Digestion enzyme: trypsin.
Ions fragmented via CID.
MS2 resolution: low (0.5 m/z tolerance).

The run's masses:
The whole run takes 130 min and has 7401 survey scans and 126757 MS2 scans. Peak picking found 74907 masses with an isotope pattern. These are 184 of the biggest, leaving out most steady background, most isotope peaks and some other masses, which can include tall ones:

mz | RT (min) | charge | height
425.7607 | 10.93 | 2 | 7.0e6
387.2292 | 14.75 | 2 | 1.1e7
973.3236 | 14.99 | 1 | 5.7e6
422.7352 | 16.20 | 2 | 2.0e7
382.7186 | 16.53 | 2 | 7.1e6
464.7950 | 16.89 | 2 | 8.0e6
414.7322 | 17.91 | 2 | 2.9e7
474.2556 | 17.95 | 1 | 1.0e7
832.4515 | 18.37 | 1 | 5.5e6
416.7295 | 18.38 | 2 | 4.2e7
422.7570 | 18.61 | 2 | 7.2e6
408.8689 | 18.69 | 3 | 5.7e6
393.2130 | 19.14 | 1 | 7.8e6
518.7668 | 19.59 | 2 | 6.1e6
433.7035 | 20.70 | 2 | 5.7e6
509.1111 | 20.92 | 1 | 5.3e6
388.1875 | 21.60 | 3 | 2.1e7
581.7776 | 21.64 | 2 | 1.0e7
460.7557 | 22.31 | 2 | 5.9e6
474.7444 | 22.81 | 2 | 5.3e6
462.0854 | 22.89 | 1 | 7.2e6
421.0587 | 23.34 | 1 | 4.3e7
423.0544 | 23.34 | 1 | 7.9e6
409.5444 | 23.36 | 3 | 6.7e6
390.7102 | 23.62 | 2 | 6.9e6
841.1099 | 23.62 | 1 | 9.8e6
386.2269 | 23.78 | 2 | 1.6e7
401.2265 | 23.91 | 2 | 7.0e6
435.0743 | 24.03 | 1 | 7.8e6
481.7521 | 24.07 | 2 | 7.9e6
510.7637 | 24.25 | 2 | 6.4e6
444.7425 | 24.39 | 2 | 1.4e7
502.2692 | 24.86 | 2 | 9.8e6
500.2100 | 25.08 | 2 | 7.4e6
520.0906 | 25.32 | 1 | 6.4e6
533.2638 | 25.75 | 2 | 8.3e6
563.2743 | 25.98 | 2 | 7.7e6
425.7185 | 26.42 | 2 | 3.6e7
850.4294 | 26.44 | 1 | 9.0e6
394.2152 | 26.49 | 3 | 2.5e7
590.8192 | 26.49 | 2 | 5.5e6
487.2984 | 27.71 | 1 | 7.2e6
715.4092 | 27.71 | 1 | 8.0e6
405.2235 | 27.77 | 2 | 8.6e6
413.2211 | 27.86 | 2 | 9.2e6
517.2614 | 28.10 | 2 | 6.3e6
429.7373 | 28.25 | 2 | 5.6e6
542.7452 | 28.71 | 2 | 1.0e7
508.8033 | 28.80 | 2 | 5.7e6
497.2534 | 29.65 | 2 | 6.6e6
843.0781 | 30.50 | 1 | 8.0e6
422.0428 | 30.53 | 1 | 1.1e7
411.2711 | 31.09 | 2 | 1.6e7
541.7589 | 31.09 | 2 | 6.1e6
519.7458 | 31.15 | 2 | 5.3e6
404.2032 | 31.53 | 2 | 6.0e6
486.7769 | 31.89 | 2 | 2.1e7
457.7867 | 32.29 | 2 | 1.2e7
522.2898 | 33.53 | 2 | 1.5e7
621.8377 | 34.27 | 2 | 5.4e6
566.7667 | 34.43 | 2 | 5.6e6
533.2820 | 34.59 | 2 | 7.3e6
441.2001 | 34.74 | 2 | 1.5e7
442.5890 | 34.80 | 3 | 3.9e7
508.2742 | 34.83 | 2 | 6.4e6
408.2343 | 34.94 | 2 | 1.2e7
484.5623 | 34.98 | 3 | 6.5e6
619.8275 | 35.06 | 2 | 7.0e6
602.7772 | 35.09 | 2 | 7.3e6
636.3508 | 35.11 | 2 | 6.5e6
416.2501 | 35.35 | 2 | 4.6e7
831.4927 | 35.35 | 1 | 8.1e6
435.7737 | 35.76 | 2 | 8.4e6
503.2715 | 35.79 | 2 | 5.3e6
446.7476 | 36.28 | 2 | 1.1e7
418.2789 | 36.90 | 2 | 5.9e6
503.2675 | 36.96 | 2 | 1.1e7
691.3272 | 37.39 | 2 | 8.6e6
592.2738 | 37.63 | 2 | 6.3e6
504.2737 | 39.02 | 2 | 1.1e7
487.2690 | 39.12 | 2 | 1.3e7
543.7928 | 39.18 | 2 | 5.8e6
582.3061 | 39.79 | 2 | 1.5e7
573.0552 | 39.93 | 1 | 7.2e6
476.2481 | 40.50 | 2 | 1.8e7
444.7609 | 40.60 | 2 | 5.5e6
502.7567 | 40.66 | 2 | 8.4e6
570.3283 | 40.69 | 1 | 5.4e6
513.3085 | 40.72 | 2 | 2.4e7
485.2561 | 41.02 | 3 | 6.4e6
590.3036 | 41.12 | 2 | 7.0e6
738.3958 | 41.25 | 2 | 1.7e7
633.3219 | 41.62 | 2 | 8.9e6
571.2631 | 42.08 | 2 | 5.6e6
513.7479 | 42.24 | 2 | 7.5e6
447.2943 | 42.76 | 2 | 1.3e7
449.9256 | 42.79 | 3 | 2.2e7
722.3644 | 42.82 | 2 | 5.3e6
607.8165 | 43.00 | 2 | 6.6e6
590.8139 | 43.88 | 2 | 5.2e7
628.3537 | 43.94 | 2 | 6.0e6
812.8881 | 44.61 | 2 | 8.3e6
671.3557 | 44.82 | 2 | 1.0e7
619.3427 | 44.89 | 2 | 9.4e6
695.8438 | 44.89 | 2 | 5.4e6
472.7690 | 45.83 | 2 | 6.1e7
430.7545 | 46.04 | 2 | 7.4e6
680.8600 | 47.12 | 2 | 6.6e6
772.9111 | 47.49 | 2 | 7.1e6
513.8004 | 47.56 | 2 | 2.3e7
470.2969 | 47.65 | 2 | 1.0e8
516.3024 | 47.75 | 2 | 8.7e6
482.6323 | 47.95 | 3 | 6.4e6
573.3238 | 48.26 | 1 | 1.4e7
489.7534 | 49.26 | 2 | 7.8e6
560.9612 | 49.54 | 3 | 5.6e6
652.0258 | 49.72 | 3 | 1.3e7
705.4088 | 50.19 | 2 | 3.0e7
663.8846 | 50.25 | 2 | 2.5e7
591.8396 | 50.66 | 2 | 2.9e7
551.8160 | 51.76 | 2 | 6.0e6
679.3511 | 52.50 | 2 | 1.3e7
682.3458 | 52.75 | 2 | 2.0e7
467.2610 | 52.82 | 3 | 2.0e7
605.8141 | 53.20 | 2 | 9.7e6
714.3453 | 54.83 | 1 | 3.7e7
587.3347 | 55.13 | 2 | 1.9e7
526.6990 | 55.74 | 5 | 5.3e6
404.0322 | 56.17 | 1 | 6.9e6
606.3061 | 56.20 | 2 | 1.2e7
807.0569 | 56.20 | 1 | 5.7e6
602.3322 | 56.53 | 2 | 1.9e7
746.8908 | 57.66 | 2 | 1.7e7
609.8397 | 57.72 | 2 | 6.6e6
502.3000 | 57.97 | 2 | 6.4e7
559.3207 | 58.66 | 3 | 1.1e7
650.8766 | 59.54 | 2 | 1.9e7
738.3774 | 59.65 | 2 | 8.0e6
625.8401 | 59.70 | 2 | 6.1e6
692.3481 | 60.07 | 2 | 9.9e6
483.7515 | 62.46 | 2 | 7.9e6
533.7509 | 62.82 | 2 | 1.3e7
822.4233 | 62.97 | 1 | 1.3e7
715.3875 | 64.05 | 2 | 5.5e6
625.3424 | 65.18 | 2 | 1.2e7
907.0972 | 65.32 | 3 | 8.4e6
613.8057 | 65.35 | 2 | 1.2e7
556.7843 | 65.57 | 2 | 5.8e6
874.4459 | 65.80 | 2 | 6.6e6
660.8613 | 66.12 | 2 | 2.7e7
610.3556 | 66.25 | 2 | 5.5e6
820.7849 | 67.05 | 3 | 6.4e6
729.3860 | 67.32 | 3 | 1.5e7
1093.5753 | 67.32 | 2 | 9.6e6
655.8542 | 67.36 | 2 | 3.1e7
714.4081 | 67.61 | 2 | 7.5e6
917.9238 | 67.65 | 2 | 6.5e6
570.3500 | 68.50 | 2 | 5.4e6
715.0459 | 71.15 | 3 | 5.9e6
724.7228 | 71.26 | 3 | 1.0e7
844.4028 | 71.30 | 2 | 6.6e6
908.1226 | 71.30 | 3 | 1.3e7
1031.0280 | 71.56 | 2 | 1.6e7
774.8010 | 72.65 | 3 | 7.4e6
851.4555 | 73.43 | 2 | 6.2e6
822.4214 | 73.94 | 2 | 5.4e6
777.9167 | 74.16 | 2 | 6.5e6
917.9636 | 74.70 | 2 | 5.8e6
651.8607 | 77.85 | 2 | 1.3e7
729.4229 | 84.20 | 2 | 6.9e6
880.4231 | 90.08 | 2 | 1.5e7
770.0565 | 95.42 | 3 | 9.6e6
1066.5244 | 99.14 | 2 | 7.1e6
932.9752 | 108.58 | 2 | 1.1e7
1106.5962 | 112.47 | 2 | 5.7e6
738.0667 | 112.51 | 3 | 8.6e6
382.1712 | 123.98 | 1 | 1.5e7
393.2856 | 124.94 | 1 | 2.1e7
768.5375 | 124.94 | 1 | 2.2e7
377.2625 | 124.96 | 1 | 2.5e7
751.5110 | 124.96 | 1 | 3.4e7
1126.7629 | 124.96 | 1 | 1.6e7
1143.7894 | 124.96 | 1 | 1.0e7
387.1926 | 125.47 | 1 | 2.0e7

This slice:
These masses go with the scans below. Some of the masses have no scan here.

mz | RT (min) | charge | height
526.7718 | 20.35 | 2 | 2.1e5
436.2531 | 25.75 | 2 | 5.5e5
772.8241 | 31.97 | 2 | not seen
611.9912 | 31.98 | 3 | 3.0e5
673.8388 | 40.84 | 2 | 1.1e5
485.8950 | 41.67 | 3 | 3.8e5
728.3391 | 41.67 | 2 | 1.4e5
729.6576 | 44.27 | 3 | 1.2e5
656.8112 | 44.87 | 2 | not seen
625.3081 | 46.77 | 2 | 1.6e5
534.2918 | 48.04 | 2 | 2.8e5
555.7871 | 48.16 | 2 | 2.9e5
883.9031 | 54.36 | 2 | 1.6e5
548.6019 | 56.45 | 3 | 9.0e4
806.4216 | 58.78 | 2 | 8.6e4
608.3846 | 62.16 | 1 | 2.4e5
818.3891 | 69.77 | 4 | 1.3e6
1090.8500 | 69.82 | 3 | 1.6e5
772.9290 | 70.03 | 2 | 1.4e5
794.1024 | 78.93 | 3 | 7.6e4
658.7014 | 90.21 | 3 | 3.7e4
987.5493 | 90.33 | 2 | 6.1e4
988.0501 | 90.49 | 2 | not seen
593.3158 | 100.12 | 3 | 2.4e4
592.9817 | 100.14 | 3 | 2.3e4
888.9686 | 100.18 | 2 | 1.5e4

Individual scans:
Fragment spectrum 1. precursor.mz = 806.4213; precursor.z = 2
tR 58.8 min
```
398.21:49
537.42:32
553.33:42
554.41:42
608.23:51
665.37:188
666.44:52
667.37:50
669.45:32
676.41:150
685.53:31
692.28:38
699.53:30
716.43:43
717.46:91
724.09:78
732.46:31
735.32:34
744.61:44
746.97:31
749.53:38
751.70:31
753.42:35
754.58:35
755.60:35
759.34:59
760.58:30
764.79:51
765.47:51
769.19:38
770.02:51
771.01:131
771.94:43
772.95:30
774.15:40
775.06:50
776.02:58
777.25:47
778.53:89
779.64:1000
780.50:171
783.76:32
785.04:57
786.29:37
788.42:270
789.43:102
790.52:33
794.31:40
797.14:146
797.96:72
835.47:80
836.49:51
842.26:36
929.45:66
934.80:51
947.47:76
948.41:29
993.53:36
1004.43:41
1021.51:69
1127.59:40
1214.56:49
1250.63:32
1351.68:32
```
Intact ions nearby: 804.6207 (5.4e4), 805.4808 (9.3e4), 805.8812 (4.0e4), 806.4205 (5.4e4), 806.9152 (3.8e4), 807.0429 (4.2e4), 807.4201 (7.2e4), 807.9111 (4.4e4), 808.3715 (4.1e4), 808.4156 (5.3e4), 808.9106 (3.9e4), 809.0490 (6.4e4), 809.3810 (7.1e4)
Best candidate: FLTGGDGEGIGPLPGPK
Chance of being right: 0.99
Assigned peaks:
  398.21 y4
  665.37 y7 +GPL
  778.53 y8 +I
  835.47 y9 +G
  1021.51 y11 +GE
  1250.63 y14 +GGD
  1351.68 y15 +T
  676.41 y15(2+)
  1004.43 b11
  1214.56 b13 +PL
  759.34 b8-18
  929.45 b10-18
  797.14 precursor-18(2+)
  666.44 y7+i
  836.49 y9+i

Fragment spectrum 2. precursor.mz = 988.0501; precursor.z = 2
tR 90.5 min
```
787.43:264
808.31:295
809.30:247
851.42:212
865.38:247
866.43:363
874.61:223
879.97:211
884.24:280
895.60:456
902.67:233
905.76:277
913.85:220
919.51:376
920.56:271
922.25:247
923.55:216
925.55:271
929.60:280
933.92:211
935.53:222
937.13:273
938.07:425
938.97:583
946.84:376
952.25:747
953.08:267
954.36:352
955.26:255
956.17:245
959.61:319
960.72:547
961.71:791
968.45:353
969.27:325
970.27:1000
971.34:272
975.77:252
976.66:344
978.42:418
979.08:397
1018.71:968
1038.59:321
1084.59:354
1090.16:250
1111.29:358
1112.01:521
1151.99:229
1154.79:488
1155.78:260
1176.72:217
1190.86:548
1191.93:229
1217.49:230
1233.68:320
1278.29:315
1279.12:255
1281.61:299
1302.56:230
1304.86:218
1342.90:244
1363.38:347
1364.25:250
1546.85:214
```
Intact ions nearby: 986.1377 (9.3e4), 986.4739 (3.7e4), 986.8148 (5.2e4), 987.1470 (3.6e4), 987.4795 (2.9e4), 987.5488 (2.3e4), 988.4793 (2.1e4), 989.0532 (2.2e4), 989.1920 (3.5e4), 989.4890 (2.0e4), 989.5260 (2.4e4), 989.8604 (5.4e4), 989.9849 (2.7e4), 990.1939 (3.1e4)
Best candidate: IGGTVLEATNVLAEAFAVAK picked at isotope +1
Chance of being right: 0.45
Assigned peaks:
  919.51 y9
  1018.71 y10 +V
  1233.68 y12 +TN
  1304.86 y13 +A
  1546.85 y15 +LE
  978.42 precursor-18(2+)
  920.56 y9+i

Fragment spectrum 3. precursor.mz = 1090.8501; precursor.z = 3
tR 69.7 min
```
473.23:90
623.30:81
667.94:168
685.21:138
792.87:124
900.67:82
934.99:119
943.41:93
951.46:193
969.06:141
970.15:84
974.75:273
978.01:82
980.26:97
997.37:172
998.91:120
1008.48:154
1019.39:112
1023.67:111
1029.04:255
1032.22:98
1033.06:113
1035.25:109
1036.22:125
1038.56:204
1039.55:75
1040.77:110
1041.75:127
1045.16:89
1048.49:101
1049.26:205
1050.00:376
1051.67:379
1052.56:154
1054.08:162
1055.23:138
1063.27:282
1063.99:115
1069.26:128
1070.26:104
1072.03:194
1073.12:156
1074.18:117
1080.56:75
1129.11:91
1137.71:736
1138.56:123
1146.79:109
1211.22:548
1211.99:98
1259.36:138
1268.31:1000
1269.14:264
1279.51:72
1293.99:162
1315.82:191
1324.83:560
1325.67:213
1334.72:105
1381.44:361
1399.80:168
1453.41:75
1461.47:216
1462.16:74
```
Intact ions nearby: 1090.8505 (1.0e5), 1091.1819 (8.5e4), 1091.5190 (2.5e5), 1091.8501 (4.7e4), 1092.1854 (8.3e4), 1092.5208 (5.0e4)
Best candidate: DAYC(cam)LLNFGDSITTDHISPAGSIHPDSPAAK
Chance of being right: 0.99
Assigned peaks:
  473.23 y5
  685.21 y7 +PD
  1334.72 y14
  667.94 y14(2+)
  792.87 y16(2+) +HI
  951.46 y19(2+) +TTD
  1008.48 y20(2+) +I
  1051.67 y21(2+) +S
  1137.71 y23(2+) +GD
  1211.22 y24(2+) +F
  1268.31 y25(2+) +N
  1324.83 y26(2+) +L
  1381.44 y27(2+) +L
  1461.47 y28(2+) +C(cam)
  974.75 y28(3+)
  1029.04 y29(3+) +Y
  623.30 b5
  997.37 b8 +LNF
  969.06 b17(2+)
  1293.99 b24(2+)
  1399.80 b26(2+) +PD

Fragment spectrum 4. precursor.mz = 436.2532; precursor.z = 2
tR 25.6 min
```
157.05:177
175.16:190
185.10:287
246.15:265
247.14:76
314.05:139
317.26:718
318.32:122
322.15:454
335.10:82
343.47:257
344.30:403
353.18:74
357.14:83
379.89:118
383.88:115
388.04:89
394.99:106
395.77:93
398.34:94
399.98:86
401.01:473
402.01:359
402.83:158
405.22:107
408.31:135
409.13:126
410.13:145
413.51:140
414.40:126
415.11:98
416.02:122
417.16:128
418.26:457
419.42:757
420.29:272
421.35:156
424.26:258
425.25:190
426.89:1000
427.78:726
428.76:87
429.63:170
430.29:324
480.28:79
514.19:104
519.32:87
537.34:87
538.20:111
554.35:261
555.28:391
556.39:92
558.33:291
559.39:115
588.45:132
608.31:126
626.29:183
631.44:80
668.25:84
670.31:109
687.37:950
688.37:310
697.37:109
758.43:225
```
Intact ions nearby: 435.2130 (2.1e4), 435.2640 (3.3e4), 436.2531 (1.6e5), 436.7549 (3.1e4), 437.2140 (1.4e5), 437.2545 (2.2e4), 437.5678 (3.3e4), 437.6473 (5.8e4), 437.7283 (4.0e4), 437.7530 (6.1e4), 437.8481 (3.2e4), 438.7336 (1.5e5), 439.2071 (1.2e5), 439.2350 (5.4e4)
Best candidate: LAEQLAAR
Chance of being right: 0.95
Assigned peaks:
  175.16 y1 +R
  246.15 y2 +A
  317.26 y3 +A
  430.29 y4 +L
  558.33 y5 +Q
  687.37 y6 +E
  344.30 y6(2+)
  758.43 y7 +A
  379.89 y7(2+)
  185.10 b2 +LA
  314.05 b3 +E
  555.28 b5 +QL
  626.29 b6 +A
  697.37 b7 +A
  670.31 y6-17
  424.26 b4-18
  537.34 b5-18
  608.31 b6-18
  157.05 y1-18 or a2
  426.89 precursor-18(2+)
  556.39 b5+i
  559.39 y5+i
  688.37 y6+i

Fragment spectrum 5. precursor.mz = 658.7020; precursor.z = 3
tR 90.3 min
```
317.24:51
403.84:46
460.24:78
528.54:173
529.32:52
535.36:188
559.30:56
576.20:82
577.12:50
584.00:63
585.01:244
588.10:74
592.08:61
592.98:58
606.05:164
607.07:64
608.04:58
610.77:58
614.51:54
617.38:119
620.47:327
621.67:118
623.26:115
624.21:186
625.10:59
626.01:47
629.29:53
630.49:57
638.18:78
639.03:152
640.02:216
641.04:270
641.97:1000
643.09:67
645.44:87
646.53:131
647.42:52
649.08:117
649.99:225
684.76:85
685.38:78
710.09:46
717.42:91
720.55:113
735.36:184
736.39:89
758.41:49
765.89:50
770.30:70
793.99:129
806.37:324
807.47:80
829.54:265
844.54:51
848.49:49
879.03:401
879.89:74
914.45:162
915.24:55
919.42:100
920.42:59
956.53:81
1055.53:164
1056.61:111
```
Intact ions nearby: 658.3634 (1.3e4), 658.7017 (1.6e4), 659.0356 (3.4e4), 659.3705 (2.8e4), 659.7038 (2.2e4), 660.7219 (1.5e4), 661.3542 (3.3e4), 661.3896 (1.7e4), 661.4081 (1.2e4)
Best candidate: IGGTVLEATNVLAEAFAVAK
Chance of being right: 0.90
Assigned peaks:
  317.24 y3 +VAK
  535.36 y5 +FA
  735.36 y7 +EA
  806.37 y8 +A
  919.42 y9 +L
  460.24 y9(2+)
  617.38 y12(2+) +TNV
  956.53 b10
  1055.53 b11 +V
  528.54 b11(2+)
  585.01 b12(2+) +L
  620.47 b13(2+) +A
  684.76 b14(2+) +E
  720.55 b15(2+) +A
  793.99 b16(2+) +F
  829.54 b17(2+) +A
  879.03 b18(2+) +V
  914.45 b19(2+) +A
  717.42 y14(2+) or y7-18
  736.39 y7+i
  807.47 y8+i
  920.42 y9+i
  1056.61 b11+i

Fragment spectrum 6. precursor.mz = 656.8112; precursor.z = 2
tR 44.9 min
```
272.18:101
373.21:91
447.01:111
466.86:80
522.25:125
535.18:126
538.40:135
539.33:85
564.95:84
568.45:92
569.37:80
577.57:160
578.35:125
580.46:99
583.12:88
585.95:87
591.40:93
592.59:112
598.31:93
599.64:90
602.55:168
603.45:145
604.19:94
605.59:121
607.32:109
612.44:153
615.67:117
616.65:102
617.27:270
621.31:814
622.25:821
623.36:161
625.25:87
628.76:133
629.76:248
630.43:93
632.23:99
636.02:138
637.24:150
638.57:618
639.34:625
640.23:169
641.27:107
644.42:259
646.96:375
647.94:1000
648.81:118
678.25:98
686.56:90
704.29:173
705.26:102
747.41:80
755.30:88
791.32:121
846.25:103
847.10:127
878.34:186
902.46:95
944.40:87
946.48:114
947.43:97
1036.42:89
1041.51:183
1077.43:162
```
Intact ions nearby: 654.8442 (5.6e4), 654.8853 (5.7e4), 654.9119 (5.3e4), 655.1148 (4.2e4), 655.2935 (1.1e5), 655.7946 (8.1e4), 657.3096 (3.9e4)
Best candidate: ASFESSSPFTPR
Chance of being right: 0.98
Assigned peaks:
  272.18 y2 +PR
  373.21 y3 +T
  617.27 y5 +PF
  704.29 y6 +S
  791.32 y7 +S
  878.34 y8 +S
  621.31 y11(2+) +SFE
  522.25 b5
  1041.51 b10
  678.25 b7-18
  647.94 precursor-18(2+)
  705.26 y6+i

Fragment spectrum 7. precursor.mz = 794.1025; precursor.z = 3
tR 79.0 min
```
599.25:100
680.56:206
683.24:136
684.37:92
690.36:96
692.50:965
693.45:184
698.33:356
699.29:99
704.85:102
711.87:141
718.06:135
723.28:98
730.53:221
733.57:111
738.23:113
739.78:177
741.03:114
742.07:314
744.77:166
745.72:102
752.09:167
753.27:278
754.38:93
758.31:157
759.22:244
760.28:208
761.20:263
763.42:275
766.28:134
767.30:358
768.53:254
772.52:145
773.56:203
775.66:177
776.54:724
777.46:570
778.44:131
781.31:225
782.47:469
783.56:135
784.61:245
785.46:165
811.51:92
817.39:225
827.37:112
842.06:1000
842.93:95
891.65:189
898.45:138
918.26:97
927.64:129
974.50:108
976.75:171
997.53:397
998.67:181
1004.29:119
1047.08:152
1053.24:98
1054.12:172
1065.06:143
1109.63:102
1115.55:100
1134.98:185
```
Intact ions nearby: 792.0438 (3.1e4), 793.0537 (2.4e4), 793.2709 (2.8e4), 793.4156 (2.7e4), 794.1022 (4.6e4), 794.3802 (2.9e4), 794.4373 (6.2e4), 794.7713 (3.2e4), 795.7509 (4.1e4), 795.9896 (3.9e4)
Best candidate: ITDVVAVEAVPLDQIDQSLVQK
Chance of being right: 0.90
Assigned peaks:
  817.39 y7
  692.50 y12(2+)
  742.07 y13(2+) +V
  842.06 y15(2+) +EA
  891.65 y16(2+) +V
  976.75 y18(2+) +VA
  599.25 b6
  698.33 b7 +V
  827.37 b8 +E
  898.45 b9 +A
  997.53 b10 +V
  782.47 b15(2+)
  1004.29 b19(2+)
  699.29 b7+i
  998.67 b10+i

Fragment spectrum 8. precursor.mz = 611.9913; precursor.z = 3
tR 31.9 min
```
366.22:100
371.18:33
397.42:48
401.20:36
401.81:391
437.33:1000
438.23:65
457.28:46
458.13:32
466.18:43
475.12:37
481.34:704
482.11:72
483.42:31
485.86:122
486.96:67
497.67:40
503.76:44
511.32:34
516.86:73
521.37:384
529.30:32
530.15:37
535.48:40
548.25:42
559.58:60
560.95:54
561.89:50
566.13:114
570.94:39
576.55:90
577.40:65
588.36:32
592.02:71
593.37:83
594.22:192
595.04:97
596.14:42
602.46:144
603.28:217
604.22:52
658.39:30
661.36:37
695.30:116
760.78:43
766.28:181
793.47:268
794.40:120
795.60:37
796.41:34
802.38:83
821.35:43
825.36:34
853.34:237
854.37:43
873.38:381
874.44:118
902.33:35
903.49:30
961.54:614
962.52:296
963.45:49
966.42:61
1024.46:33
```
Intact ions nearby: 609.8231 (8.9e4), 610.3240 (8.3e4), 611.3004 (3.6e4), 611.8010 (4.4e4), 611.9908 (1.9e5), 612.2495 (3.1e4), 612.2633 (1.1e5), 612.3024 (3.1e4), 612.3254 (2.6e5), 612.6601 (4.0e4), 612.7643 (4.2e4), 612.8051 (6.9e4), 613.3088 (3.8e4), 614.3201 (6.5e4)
Best candidate: DHAPAPAAAAPAPAPAAAAPK
Chance of being right: 0.90
Assigned peaks:
  457.28 y5
  793.47 y9
  961.54 y11 +PA
  481.34 y11(2+)
  516.86 y12(2+) +A
  366.22 b8(2+)
  802.38 b9 +A
  401.81 b9(2+)
  873.38 b10 +A
  437.33 b10(2+)
  485.86 b11(2+) +P
  521.37 b12(2+) +A
  794.40 y9+i
  874.44 b10+i
  962.52 y11+i

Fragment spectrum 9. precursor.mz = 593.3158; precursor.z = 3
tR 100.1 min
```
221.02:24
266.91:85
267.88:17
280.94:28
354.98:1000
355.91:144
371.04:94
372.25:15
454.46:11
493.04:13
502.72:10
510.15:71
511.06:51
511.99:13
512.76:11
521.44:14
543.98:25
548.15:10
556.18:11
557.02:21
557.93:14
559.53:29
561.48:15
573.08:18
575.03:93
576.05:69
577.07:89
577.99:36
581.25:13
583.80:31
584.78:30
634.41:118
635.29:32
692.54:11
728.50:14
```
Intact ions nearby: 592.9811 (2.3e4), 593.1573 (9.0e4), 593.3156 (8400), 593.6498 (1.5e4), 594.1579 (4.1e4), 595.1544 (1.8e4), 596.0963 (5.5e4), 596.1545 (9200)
Best candidate: IDQAQELVSGLLGMFR picked at isotope +1
Chance of being right: 0.60
Assigned peaks:
  510.15 y4
  634.41 b12(2+)

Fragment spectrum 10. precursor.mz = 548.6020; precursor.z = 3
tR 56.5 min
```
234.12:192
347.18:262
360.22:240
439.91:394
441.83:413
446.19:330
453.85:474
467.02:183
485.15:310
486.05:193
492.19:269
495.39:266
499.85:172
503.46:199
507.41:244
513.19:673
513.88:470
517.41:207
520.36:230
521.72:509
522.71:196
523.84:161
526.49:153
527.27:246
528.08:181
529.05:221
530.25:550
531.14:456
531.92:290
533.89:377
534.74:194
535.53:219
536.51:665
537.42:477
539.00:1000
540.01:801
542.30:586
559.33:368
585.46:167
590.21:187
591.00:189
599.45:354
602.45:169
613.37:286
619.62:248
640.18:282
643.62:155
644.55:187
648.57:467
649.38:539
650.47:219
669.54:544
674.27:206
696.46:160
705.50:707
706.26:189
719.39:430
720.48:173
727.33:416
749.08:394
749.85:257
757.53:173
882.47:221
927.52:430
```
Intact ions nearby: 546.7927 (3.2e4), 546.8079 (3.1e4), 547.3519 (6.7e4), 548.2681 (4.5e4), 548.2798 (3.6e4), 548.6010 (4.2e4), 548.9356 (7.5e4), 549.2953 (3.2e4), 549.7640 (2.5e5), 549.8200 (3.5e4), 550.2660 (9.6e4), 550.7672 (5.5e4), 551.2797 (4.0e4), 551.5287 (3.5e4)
Best candidate: RTDWDSYC(cam)LVLSK picked at isotope +1
Chance of being right: 0.99
Assigned peaks:
  234.12 y2 +SK
  347.18 y3 +L
  446.19 y4 +V
  719.39 y6 +C(cam)L
  360.22 y6(2+)
  882.47 y7 +Y
  441.83 y7(2+)
  485.15 y8(2+) +S
  674.27 b5
  599.45 b9(2+)
  648.57 b10(2+) +V
  705.50 b11(2+) +L
  749.08 b12(2+) +S
  696.46 b11-18(2+)
  559.33 y5 or b4
  720.48 y6+i

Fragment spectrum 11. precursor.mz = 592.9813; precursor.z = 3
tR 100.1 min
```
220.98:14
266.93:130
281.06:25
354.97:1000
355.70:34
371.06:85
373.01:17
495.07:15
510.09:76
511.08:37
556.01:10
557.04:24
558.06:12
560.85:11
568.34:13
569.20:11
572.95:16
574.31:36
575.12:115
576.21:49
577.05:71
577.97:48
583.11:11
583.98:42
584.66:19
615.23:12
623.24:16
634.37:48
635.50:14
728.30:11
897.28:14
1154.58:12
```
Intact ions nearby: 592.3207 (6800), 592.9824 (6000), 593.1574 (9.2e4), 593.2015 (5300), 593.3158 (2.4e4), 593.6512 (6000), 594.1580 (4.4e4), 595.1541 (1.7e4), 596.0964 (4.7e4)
Best candidate: IDQAQELVSGLLGMFR
Chance of being right: 0.90
Assigned peaks:
  510.09 y4
  1154.58 b11
  634.37 b12(2+) +L

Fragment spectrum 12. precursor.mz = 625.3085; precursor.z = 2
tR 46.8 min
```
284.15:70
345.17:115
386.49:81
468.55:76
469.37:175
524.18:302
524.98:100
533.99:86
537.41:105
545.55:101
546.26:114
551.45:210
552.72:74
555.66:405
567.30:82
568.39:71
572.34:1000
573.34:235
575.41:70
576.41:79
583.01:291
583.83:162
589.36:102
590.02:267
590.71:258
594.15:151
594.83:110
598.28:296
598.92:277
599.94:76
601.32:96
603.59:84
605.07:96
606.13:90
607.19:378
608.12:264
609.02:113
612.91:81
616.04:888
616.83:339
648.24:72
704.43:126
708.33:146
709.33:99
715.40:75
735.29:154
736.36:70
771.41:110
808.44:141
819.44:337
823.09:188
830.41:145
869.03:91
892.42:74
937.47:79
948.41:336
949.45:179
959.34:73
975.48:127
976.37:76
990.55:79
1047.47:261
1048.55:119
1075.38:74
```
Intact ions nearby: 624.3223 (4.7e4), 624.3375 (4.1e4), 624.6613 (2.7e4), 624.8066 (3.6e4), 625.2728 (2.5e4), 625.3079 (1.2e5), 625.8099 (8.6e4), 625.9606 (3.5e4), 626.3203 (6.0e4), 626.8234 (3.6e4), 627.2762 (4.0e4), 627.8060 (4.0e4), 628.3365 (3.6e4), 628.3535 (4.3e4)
Best candidate: TTVEDMDIAVR
Chance of being right: 0.95
Assigned peaks:
  345.17 y3 +AVR
  704.43 y6 +MDI
  819.44 y7 +D
  948.41 y8 +E
  1047.47 y9 +V
  524.18 y9(2+)
  546.26 b5
  1075.38 b10
  284.15 b3-18
  959.34 b9-17
  616.04 precursor-18(2+)
  949.45 y8+i
  1048.55 y9+i

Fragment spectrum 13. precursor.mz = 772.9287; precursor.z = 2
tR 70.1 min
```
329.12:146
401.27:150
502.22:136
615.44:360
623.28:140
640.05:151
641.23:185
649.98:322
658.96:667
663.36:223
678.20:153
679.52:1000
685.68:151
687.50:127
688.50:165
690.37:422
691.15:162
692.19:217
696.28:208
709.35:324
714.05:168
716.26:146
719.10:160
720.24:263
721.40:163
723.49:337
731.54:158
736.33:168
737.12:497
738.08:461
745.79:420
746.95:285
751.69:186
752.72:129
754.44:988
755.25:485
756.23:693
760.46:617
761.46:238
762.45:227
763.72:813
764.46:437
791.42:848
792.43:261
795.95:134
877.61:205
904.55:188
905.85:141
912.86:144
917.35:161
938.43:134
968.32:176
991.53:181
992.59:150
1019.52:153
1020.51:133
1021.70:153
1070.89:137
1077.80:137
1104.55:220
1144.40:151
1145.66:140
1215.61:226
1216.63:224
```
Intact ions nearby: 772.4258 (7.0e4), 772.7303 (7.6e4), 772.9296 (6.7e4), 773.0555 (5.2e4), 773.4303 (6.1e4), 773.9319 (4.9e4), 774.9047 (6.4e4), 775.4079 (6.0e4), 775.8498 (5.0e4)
Best candidate: LDSPLDITTSTIIR
Chance of being right: 0.99
Assigned peaks:
  401.27 y3 +IIR
  502.22 y4 +T
  690.37 y6 +TS
  791.42 y7 +T
  904.55 y8 +I
  1019.52 y9 +D
  615.44 y11(2+) +PL
  658.96 y12(2+) +S
  641.23 b6
  754.44 b7 +I
  1144.40 b11
  623.28 b6-18
  736.33 b7-18
  938.43 b9-18
  763.72 precursor-18(2+)
  755.25 b7+i
  792.43 y7+i

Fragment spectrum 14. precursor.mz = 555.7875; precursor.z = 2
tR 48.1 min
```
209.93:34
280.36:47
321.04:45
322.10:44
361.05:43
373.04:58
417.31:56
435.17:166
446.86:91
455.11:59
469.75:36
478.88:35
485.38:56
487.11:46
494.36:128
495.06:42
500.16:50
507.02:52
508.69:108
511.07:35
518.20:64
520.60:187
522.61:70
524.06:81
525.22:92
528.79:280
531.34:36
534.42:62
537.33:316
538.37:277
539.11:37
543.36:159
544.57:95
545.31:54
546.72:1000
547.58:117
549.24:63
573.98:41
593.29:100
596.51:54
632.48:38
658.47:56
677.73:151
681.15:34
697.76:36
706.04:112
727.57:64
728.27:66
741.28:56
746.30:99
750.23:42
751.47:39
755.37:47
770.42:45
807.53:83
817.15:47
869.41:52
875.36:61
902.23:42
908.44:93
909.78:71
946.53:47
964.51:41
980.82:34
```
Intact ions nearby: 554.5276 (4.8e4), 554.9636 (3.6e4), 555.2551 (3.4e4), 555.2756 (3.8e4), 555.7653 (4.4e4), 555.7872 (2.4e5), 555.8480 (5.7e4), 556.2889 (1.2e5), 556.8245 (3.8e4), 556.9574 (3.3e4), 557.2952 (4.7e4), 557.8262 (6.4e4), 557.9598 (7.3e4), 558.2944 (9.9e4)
Best candidate: SDTTLVEAFK
Chance of being right: 0.98
Assigned peaks:
  494.36 y4
  593.29 y5 +V
  807.53 y7 +TL
  908.44 y8 +T
  518.20 b5
  746.30 b7 +VE
  964.51 b9 +AF
  500.16 b5-18
  728.27 b7-18
  546.72 precursor-18(2+)

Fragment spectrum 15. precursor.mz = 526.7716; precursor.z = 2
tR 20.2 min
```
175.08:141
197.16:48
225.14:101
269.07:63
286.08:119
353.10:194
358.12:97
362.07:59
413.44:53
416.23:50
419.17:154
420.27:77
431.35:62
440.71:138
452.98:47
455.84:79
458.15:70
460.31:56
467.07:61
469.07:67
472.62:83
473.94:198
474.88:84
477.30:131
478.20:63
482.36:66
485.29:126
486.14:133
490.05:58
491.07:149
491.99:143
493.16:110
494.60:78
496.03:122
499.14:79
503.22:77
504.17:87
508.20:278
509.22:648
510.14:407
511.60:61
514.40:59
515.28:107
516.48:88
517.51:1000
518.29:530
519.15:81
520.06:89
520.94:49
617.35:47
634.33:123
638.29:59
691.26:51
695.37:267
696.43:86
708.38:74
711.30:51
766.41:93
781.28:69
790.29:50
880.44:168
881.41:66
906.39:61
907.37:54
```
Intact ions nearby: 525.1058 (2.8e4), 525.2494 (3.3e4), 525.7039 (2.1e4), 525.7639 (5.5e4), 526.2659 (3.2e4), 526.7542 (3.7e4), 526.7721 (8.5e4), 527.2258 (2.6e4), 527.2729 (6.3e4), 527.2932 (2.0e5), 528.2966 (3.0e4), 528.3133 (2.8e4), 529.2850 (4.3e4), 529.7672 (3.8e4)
Best candidate: ATNAYLGSQK
Chance of being right: 0.99
Assigned peaks:
  362.07 y3 +SQK
  419.17 y4 +G
  695.37 y6 +YL
  766.41 y7 +A
  880.44 y8 +N
  440.71 y8(2+)
  358.12 b4
  634.33 b6 +YL
  691.26 b7 +G
  906.39 b9 +SQ
  515.28 y5-17
  269.07 b3-18
  503.22 b5-18
  504.17 b5-17
  617.35 b6-17
  517.51 precursor-18(2+)
  696.43 y6+i
  881.41 y8+i

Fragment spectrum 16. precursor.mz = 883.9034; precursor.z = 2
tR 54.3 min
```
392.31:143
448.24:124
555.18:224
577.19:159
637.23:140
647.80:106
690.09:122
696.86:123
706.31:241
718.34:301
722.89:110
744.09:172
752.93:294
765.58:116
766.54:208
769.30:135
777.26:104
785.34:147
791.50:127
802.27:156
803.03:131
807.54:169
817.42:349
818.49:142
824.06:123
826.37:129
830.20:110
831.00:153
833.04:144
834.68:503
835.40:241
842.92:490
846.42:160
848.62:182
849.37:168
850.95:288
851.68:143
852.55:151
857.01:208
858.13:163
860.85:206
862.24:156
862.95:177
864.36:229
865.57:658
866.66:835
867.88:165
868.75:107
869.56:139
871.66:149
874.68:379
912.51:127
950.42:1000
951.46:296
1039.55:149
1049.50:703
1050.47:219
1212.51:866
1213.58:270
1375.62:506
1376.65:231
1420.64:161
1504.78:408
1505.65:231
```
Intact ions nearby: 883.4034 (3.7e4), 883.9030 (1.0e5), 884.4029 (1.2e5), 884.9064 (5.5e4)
Best candidate: YVEYYVDEEETSLK
Chance of being right: 0.99
Assigned peaks:
  448.24 y4
  577.19 y5 +E
  706.31 y6 +E
  835.40 y7 +E
  950.42 y8 +D
  1049.50 y9 +V
  1212.51 y10 +Y
  1375.62 y11 +Y
  1504.78 y12 +E
  752.93 y12(2+)
  392.31 b3 +YVE
  555.18 b4 +Y
  718.34 b5 +Y
  817.42 b6 +V
  1420.64 b11
  874.68 precursor-18(2+)
  818.49 b6+i
  951.46 y8+i
  1050.47 y9+i
  1213.58 y10+i
  1376.65 y11+i
  1505.65 y12+i

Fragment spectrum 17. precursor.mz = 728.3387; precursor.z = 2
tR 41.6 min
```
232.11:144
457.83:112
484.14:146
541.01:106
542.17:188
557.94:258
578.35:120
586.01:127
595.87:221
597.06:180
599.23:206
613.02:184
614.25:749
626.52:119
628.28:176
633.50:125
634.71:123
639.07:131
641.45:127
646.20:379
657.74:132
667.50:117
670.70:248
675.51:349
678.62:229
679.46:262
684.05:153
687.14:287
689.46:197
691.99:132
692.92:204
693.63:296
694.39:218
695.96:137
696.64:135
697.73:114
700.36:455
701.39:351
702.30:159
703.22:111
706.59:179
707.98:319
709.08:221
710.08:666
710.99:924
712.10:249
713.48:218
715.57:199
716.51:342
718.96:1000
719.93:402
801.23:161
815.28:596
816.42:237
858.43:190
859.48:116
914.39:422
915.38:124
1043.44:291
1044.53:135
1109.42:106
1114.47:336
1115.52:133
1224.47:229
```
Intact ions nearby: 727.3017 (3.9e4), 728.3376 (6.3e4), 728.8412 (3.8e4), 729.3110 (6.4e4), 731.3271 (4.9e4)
Best candidate: DIIAEVDTDHDGR
Chance of being right: 0.99
Assigned peaks:
  232.11 y2 +GR
  484.14 y4 +HD
  599.23 y5 +D
  700.36 y6 +T
  815.28 y7 +D
  914.39 y8 +V
  457.83 y8(2+)
  1043.44 y9 +E
  1114.47 y10 +A
  557.94 y10(2+)
  614.25 y11(2+) +I
  542.17 b5
  1109.42 b10
  1224.47 b11 +D
  641.45 b6 or b12(2+)
  718.96 precursor-18(2+)
  816.42 y7+i
  915.38 y8+i
  1044.53 y9+i
  1115.52 y10+i

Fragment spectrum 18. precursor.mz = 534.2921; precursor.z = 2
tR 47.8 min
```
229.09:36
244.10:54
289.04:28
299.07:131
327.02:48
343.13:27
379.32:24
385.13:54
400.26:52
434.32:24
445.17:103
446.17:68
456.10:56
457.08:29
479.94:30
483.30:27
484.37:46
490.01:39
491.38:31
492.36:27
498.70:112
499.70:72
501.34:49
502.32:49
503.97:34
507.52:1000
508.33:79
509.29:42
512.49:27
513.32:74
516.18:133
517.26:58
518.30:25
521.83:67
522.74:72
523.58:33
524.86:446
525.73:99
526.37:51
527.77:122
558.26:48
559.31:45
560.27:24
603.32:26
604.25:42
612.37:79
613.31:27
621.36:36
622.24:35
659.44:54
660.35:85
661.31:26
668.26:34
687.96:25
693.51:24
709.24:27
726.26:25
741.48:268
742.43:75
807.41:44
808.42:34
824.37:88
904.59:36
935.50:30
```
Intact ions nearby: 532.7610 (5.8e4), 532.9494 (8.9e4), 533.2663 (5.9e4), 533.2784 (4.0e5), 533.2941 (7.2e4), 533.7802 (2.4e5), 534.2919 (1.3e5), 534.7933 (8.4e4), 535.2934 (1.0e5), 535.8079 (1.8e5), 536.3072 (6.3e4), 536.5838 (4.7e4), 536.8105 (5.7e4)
Best candidate: YYEVLGVPK
Chance of being right: 0.99
Assigned peaks:
  244.10 y2 +PK
  343.13 y3 +V
  400.26 y4 +G
  513.32 y5 +L
  612.37 y6 +V
  741.48 y7 +E
  327.02 b2 +YY
  456.10 b3 +E
  668.26 b5 +VL
  824.37 b7 +GV
  299.07 a2
  524.86 precursor-18(2+)
  613.31 y6+i
  742.43 y7+i

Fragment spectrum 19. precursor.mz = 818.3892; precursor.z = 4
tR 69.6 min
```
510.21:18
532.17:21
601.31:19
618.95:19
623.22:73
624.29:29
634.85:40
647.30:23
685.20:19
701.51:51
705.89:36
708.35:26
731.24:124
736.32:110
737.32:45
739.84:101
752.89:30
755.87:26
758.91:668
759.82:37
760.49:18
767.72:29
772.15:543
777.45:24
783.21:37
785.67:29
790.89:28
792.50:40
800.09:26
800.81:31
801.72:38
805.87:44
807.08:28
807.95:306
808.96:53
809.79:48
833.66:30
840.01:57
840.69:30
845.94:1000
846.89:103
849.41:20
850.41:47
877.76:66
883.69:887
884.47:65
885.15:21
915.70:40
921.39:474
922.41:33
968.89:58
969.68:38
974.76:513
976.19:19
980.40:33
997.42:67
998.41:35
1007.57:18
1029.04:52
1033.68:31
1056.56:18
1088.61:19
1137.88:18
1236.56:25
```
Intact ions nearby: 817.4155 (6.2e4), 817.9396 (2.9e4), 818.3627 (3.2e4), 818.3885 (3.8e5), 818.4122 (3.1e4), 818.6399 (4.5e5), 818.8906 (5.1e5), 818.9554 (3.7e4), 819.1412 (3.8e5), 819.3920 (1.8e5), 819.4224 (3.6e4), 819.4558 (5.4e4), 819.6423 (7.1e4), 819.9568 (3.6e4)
Same neutral mass as scan 3, in a different charge state and at about the same time. Recurring here: that scan's b5, b8 and y28(3+).
Best candidate: DAYC(cam)LLNFGDSITTDHISPAGSIHPDSPAAK
Chance of being right: 0.99
Assigned peaks:
  739.84 y22(3+)
  758.91 y23(3+) +G
  807.95 y24(3+) +F
  845.94 y25(3+) +N
  883.69 y26(3+) +L
  921.39 y27(3+) +L
  974.76 y28(3+) +C(cam)
  623.22 b5
  736.32 b6 +L
  997.42 b8 +NF
  980.40 b8-17
  737.32 b6+i
  998.41 b8+i

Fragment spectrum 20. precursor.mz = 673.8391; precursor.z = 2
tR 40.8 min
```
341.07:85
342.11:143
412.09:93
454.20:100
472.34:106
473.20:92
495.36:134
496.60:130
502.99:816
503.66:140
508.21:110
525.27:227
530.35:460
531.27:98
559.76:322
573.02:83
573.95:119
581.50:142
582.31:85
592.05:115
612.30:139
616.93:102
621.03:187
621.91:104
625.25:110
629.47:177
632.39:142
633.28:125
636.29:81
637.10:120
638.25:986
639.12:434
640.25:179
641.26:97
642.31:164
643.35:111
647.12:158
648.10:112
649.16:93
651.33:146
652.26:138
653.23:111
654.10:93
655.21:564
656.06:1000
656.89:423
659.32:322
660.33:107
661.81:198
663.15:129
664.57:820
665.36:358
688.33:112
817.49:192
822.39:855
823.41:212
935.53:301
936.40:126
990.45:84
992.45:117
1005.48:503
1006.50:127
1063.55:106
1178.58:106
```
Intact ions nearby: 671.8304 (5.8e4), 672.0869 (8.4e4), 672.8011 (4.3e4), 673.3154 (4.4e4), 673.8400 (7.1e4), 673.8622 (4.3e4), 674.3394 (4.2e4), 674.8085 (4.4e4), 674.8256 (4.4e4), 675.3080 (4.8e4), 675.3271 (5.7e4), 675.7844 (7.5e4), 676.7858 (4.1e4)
Best candidate: APDQLYEGGLQR
Chance of being right: 0.99
Assigned peaks:
  530.35 y5
  659.32 y6 +E
  822.39 y7 +Y
  935.53 y8 +L
  1063.55 y9 +Q
  1178.58 y10 +D
  638.25 y11(2+) +P
  525.27 b5
  688.33 b6 +Y
  817.49 b7 +E
  642.31 y6-17
  508.21 b5-17
  412.09 b4 or y7(2+)
  664.57 precursor-18(2+)
  531.27 y5+i
  660.33 y6+i
  823.41 y7+i
  936.40 y8+i

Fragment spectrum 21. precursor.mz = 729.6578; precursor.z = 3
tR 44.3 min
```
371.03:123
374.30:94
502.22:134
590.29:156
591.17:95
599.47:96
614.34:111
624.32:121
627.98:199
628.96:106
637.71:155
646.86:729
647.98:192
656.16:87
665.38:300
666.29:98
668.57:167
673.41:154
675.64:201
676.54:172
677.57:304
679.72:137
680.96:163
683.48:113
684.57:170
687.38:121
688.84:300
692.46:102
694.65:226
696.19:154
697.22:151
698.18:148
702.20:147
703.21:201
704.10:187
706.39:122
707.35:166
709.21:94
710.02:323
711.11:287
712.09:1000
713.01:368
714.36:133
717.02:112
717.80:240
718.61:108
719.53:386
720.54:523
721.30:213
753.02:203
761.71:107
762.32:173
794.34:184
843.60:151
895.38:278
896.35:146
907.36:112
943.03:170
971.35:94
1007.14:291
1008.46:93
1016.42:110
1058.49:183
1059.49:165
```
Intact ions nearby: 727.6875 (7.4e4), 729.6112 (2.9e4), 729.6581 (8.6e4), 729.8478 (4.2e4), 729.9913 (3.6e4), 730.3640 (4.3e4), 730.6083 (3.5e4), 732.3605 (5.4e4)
Best candidate: SRGEDDEDFQITEYQAQR
Chance of being right: 0.90
Assigned peaks:
  374.30 y3 +AQR
  502.22 y4 +Q
  665.38 y5 +Y
  794.34 y6 +E
  895.38 y7 +T
  1008.46 y8 +I
  590.29 b10(2+)
  646.86 b11(2+) +I
  761.71 b13(2+) +TE
  843.60 b14(2+) +Y
  907.36 b15(2+) +Q
  943.03 b16(2+) +A
  1007.14 b17(2+) +Q
  666.29 y5+i
  896.35 y7+i

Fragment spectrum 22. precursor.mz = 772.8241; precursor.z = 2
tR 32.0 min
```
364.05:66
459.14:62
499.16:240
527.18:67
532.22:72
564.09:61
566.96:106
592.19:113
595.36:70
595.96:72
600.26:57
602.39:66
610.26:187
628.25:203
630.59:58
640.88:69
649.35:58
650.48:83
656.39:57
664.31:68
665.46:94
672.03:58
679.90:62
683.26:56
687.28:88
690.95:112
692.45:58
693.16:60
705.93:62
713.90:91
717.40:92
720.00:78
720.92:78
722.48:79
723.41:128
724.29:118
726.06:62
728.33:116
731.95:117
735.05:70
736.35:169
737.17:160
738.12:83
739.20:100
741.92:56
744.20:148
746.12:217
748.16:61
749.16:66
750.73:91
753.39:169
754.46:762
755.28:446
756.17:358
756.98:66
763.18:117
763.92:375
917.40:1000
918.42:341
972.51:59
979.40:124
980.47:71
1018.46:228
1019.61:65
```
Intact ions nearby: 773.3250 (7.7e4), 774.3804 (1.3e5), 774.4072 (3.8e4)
Best candidate: FTDYTPC(cam)QDQNR
Chance of being right: 0.90
Assigned peaks:
  532.22 y4
  917.40 y7 +PC(cam)Q
  1018.46 y8 +T
  364.05 b3 +FTD
  527.18 b4 +Y
  628.25 b5 +T
  610.26 b5-18
  499.16 a4
  600.26 a5
  763.92 precursor-18(2+)
  918.42 y7+i
  1019.61 y8+i

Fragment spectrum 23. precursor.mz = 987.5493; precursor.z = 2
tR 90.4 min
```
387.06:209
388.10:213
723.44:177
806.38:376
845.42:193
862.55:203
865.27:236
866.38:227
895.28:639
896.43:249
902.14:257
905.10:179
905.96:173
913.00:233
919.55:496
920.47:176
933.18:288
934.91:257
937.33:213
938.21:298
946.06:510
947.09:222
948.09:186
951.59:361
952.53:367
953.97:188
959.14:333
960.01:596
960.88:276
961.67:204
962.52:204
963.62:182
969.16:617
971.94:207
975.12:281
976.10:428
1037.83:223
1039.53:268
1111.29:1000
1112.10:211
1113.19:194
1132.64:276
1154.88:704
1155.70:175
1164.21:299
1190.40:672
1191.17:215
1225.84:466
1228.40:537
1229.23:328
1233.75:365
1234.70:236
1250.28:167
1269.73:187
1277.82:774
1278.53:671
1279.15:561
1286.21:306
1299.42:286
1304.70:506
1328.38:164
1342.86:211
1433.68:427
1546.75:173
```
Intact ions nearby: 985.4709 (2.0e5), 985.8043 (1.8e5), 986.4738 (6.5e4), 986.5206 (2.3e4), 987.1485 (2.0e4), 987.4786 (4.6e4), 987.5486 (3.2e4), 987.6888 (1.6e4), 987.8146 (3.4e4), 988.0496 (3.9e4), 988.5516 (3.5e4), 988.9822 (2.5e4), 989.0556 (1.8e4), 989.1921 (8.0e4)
Best candidate: IGGTVLEATNVLAEAFAVAK
Chance of being right: 0.90
Assigned peaks:
  388.10 y4
  806.38 y8
  919.55 y9 +L
  1132.64 y11 +NV
  1233.75 y12 +T
  1304.70 y13 +A
  1433.68 y14 +E
  1546.75 y15 +L
  723.44 b8-18
  920.47 y9+i
  1234.70 y12+i

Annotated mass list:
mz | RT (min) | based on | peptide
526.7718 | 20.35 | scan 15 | ATNAYLGSQK
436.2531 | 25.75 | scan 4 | LAEQLAAR
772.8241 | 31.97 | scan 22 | FTDYTPC(cam)QDQNR
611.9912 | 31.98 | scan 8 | DHAPAPAAAAPAPAPAAAAPK
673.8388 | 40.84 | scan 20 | APDQLYEGGLQR
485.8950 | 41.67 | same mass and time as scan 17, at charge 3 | DIIAEVDTDHDGR
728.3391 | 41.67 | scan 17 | DIIAEVDTDHDGR
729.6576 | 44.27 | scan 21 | SRGEDDEDFQITEYQAQR
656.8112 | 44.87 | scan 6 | ASFESSSPFTPR
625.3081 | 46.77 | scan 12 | TTVEDMDIAVR
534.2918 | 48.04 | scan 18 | YYEVLGVPK
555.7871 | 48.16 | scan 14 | SDTTLVEAFK
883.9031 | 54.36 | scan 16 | YVEYYVDEEETSLK
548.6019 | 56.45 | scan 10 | RTDWDSYC(cam)LVLSK picked at isotope +1
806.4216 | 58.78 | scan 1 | FLTGGDGEGIGPLPGPK
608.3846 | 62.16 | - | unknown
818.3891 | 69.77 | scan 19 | DAYC(cam)LLNFGDSITTDHISPAGSIHPDSPAAK
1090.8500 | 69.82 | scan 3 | DAYC(cam)LLNFGDSITTDHISPAGSIHPDSPAAK
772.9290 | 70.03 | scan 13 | LDSPLDITTSTIIR
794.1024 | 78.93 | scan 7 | ITDVVAVEAVPLDQIDQSLVQK
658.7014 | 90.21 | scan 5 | IGGTVLEATNVLAEAFAVAK
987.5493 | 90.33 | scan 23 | IGGTVLEATNVLAEAFAVAK
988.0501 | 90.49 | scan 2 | IGGTVLEATNVLAEAFAVAK picked at isotope +1 (only a guess)
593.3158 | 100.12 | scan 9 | IDQAQELVSGLLGMFR picked at isotope +1 (uncertain)
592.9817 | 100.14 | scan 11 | IDQAQELVSGLLGMFR
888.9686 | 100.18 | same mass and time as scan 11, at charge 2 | IDQAQELVSGLLGMFR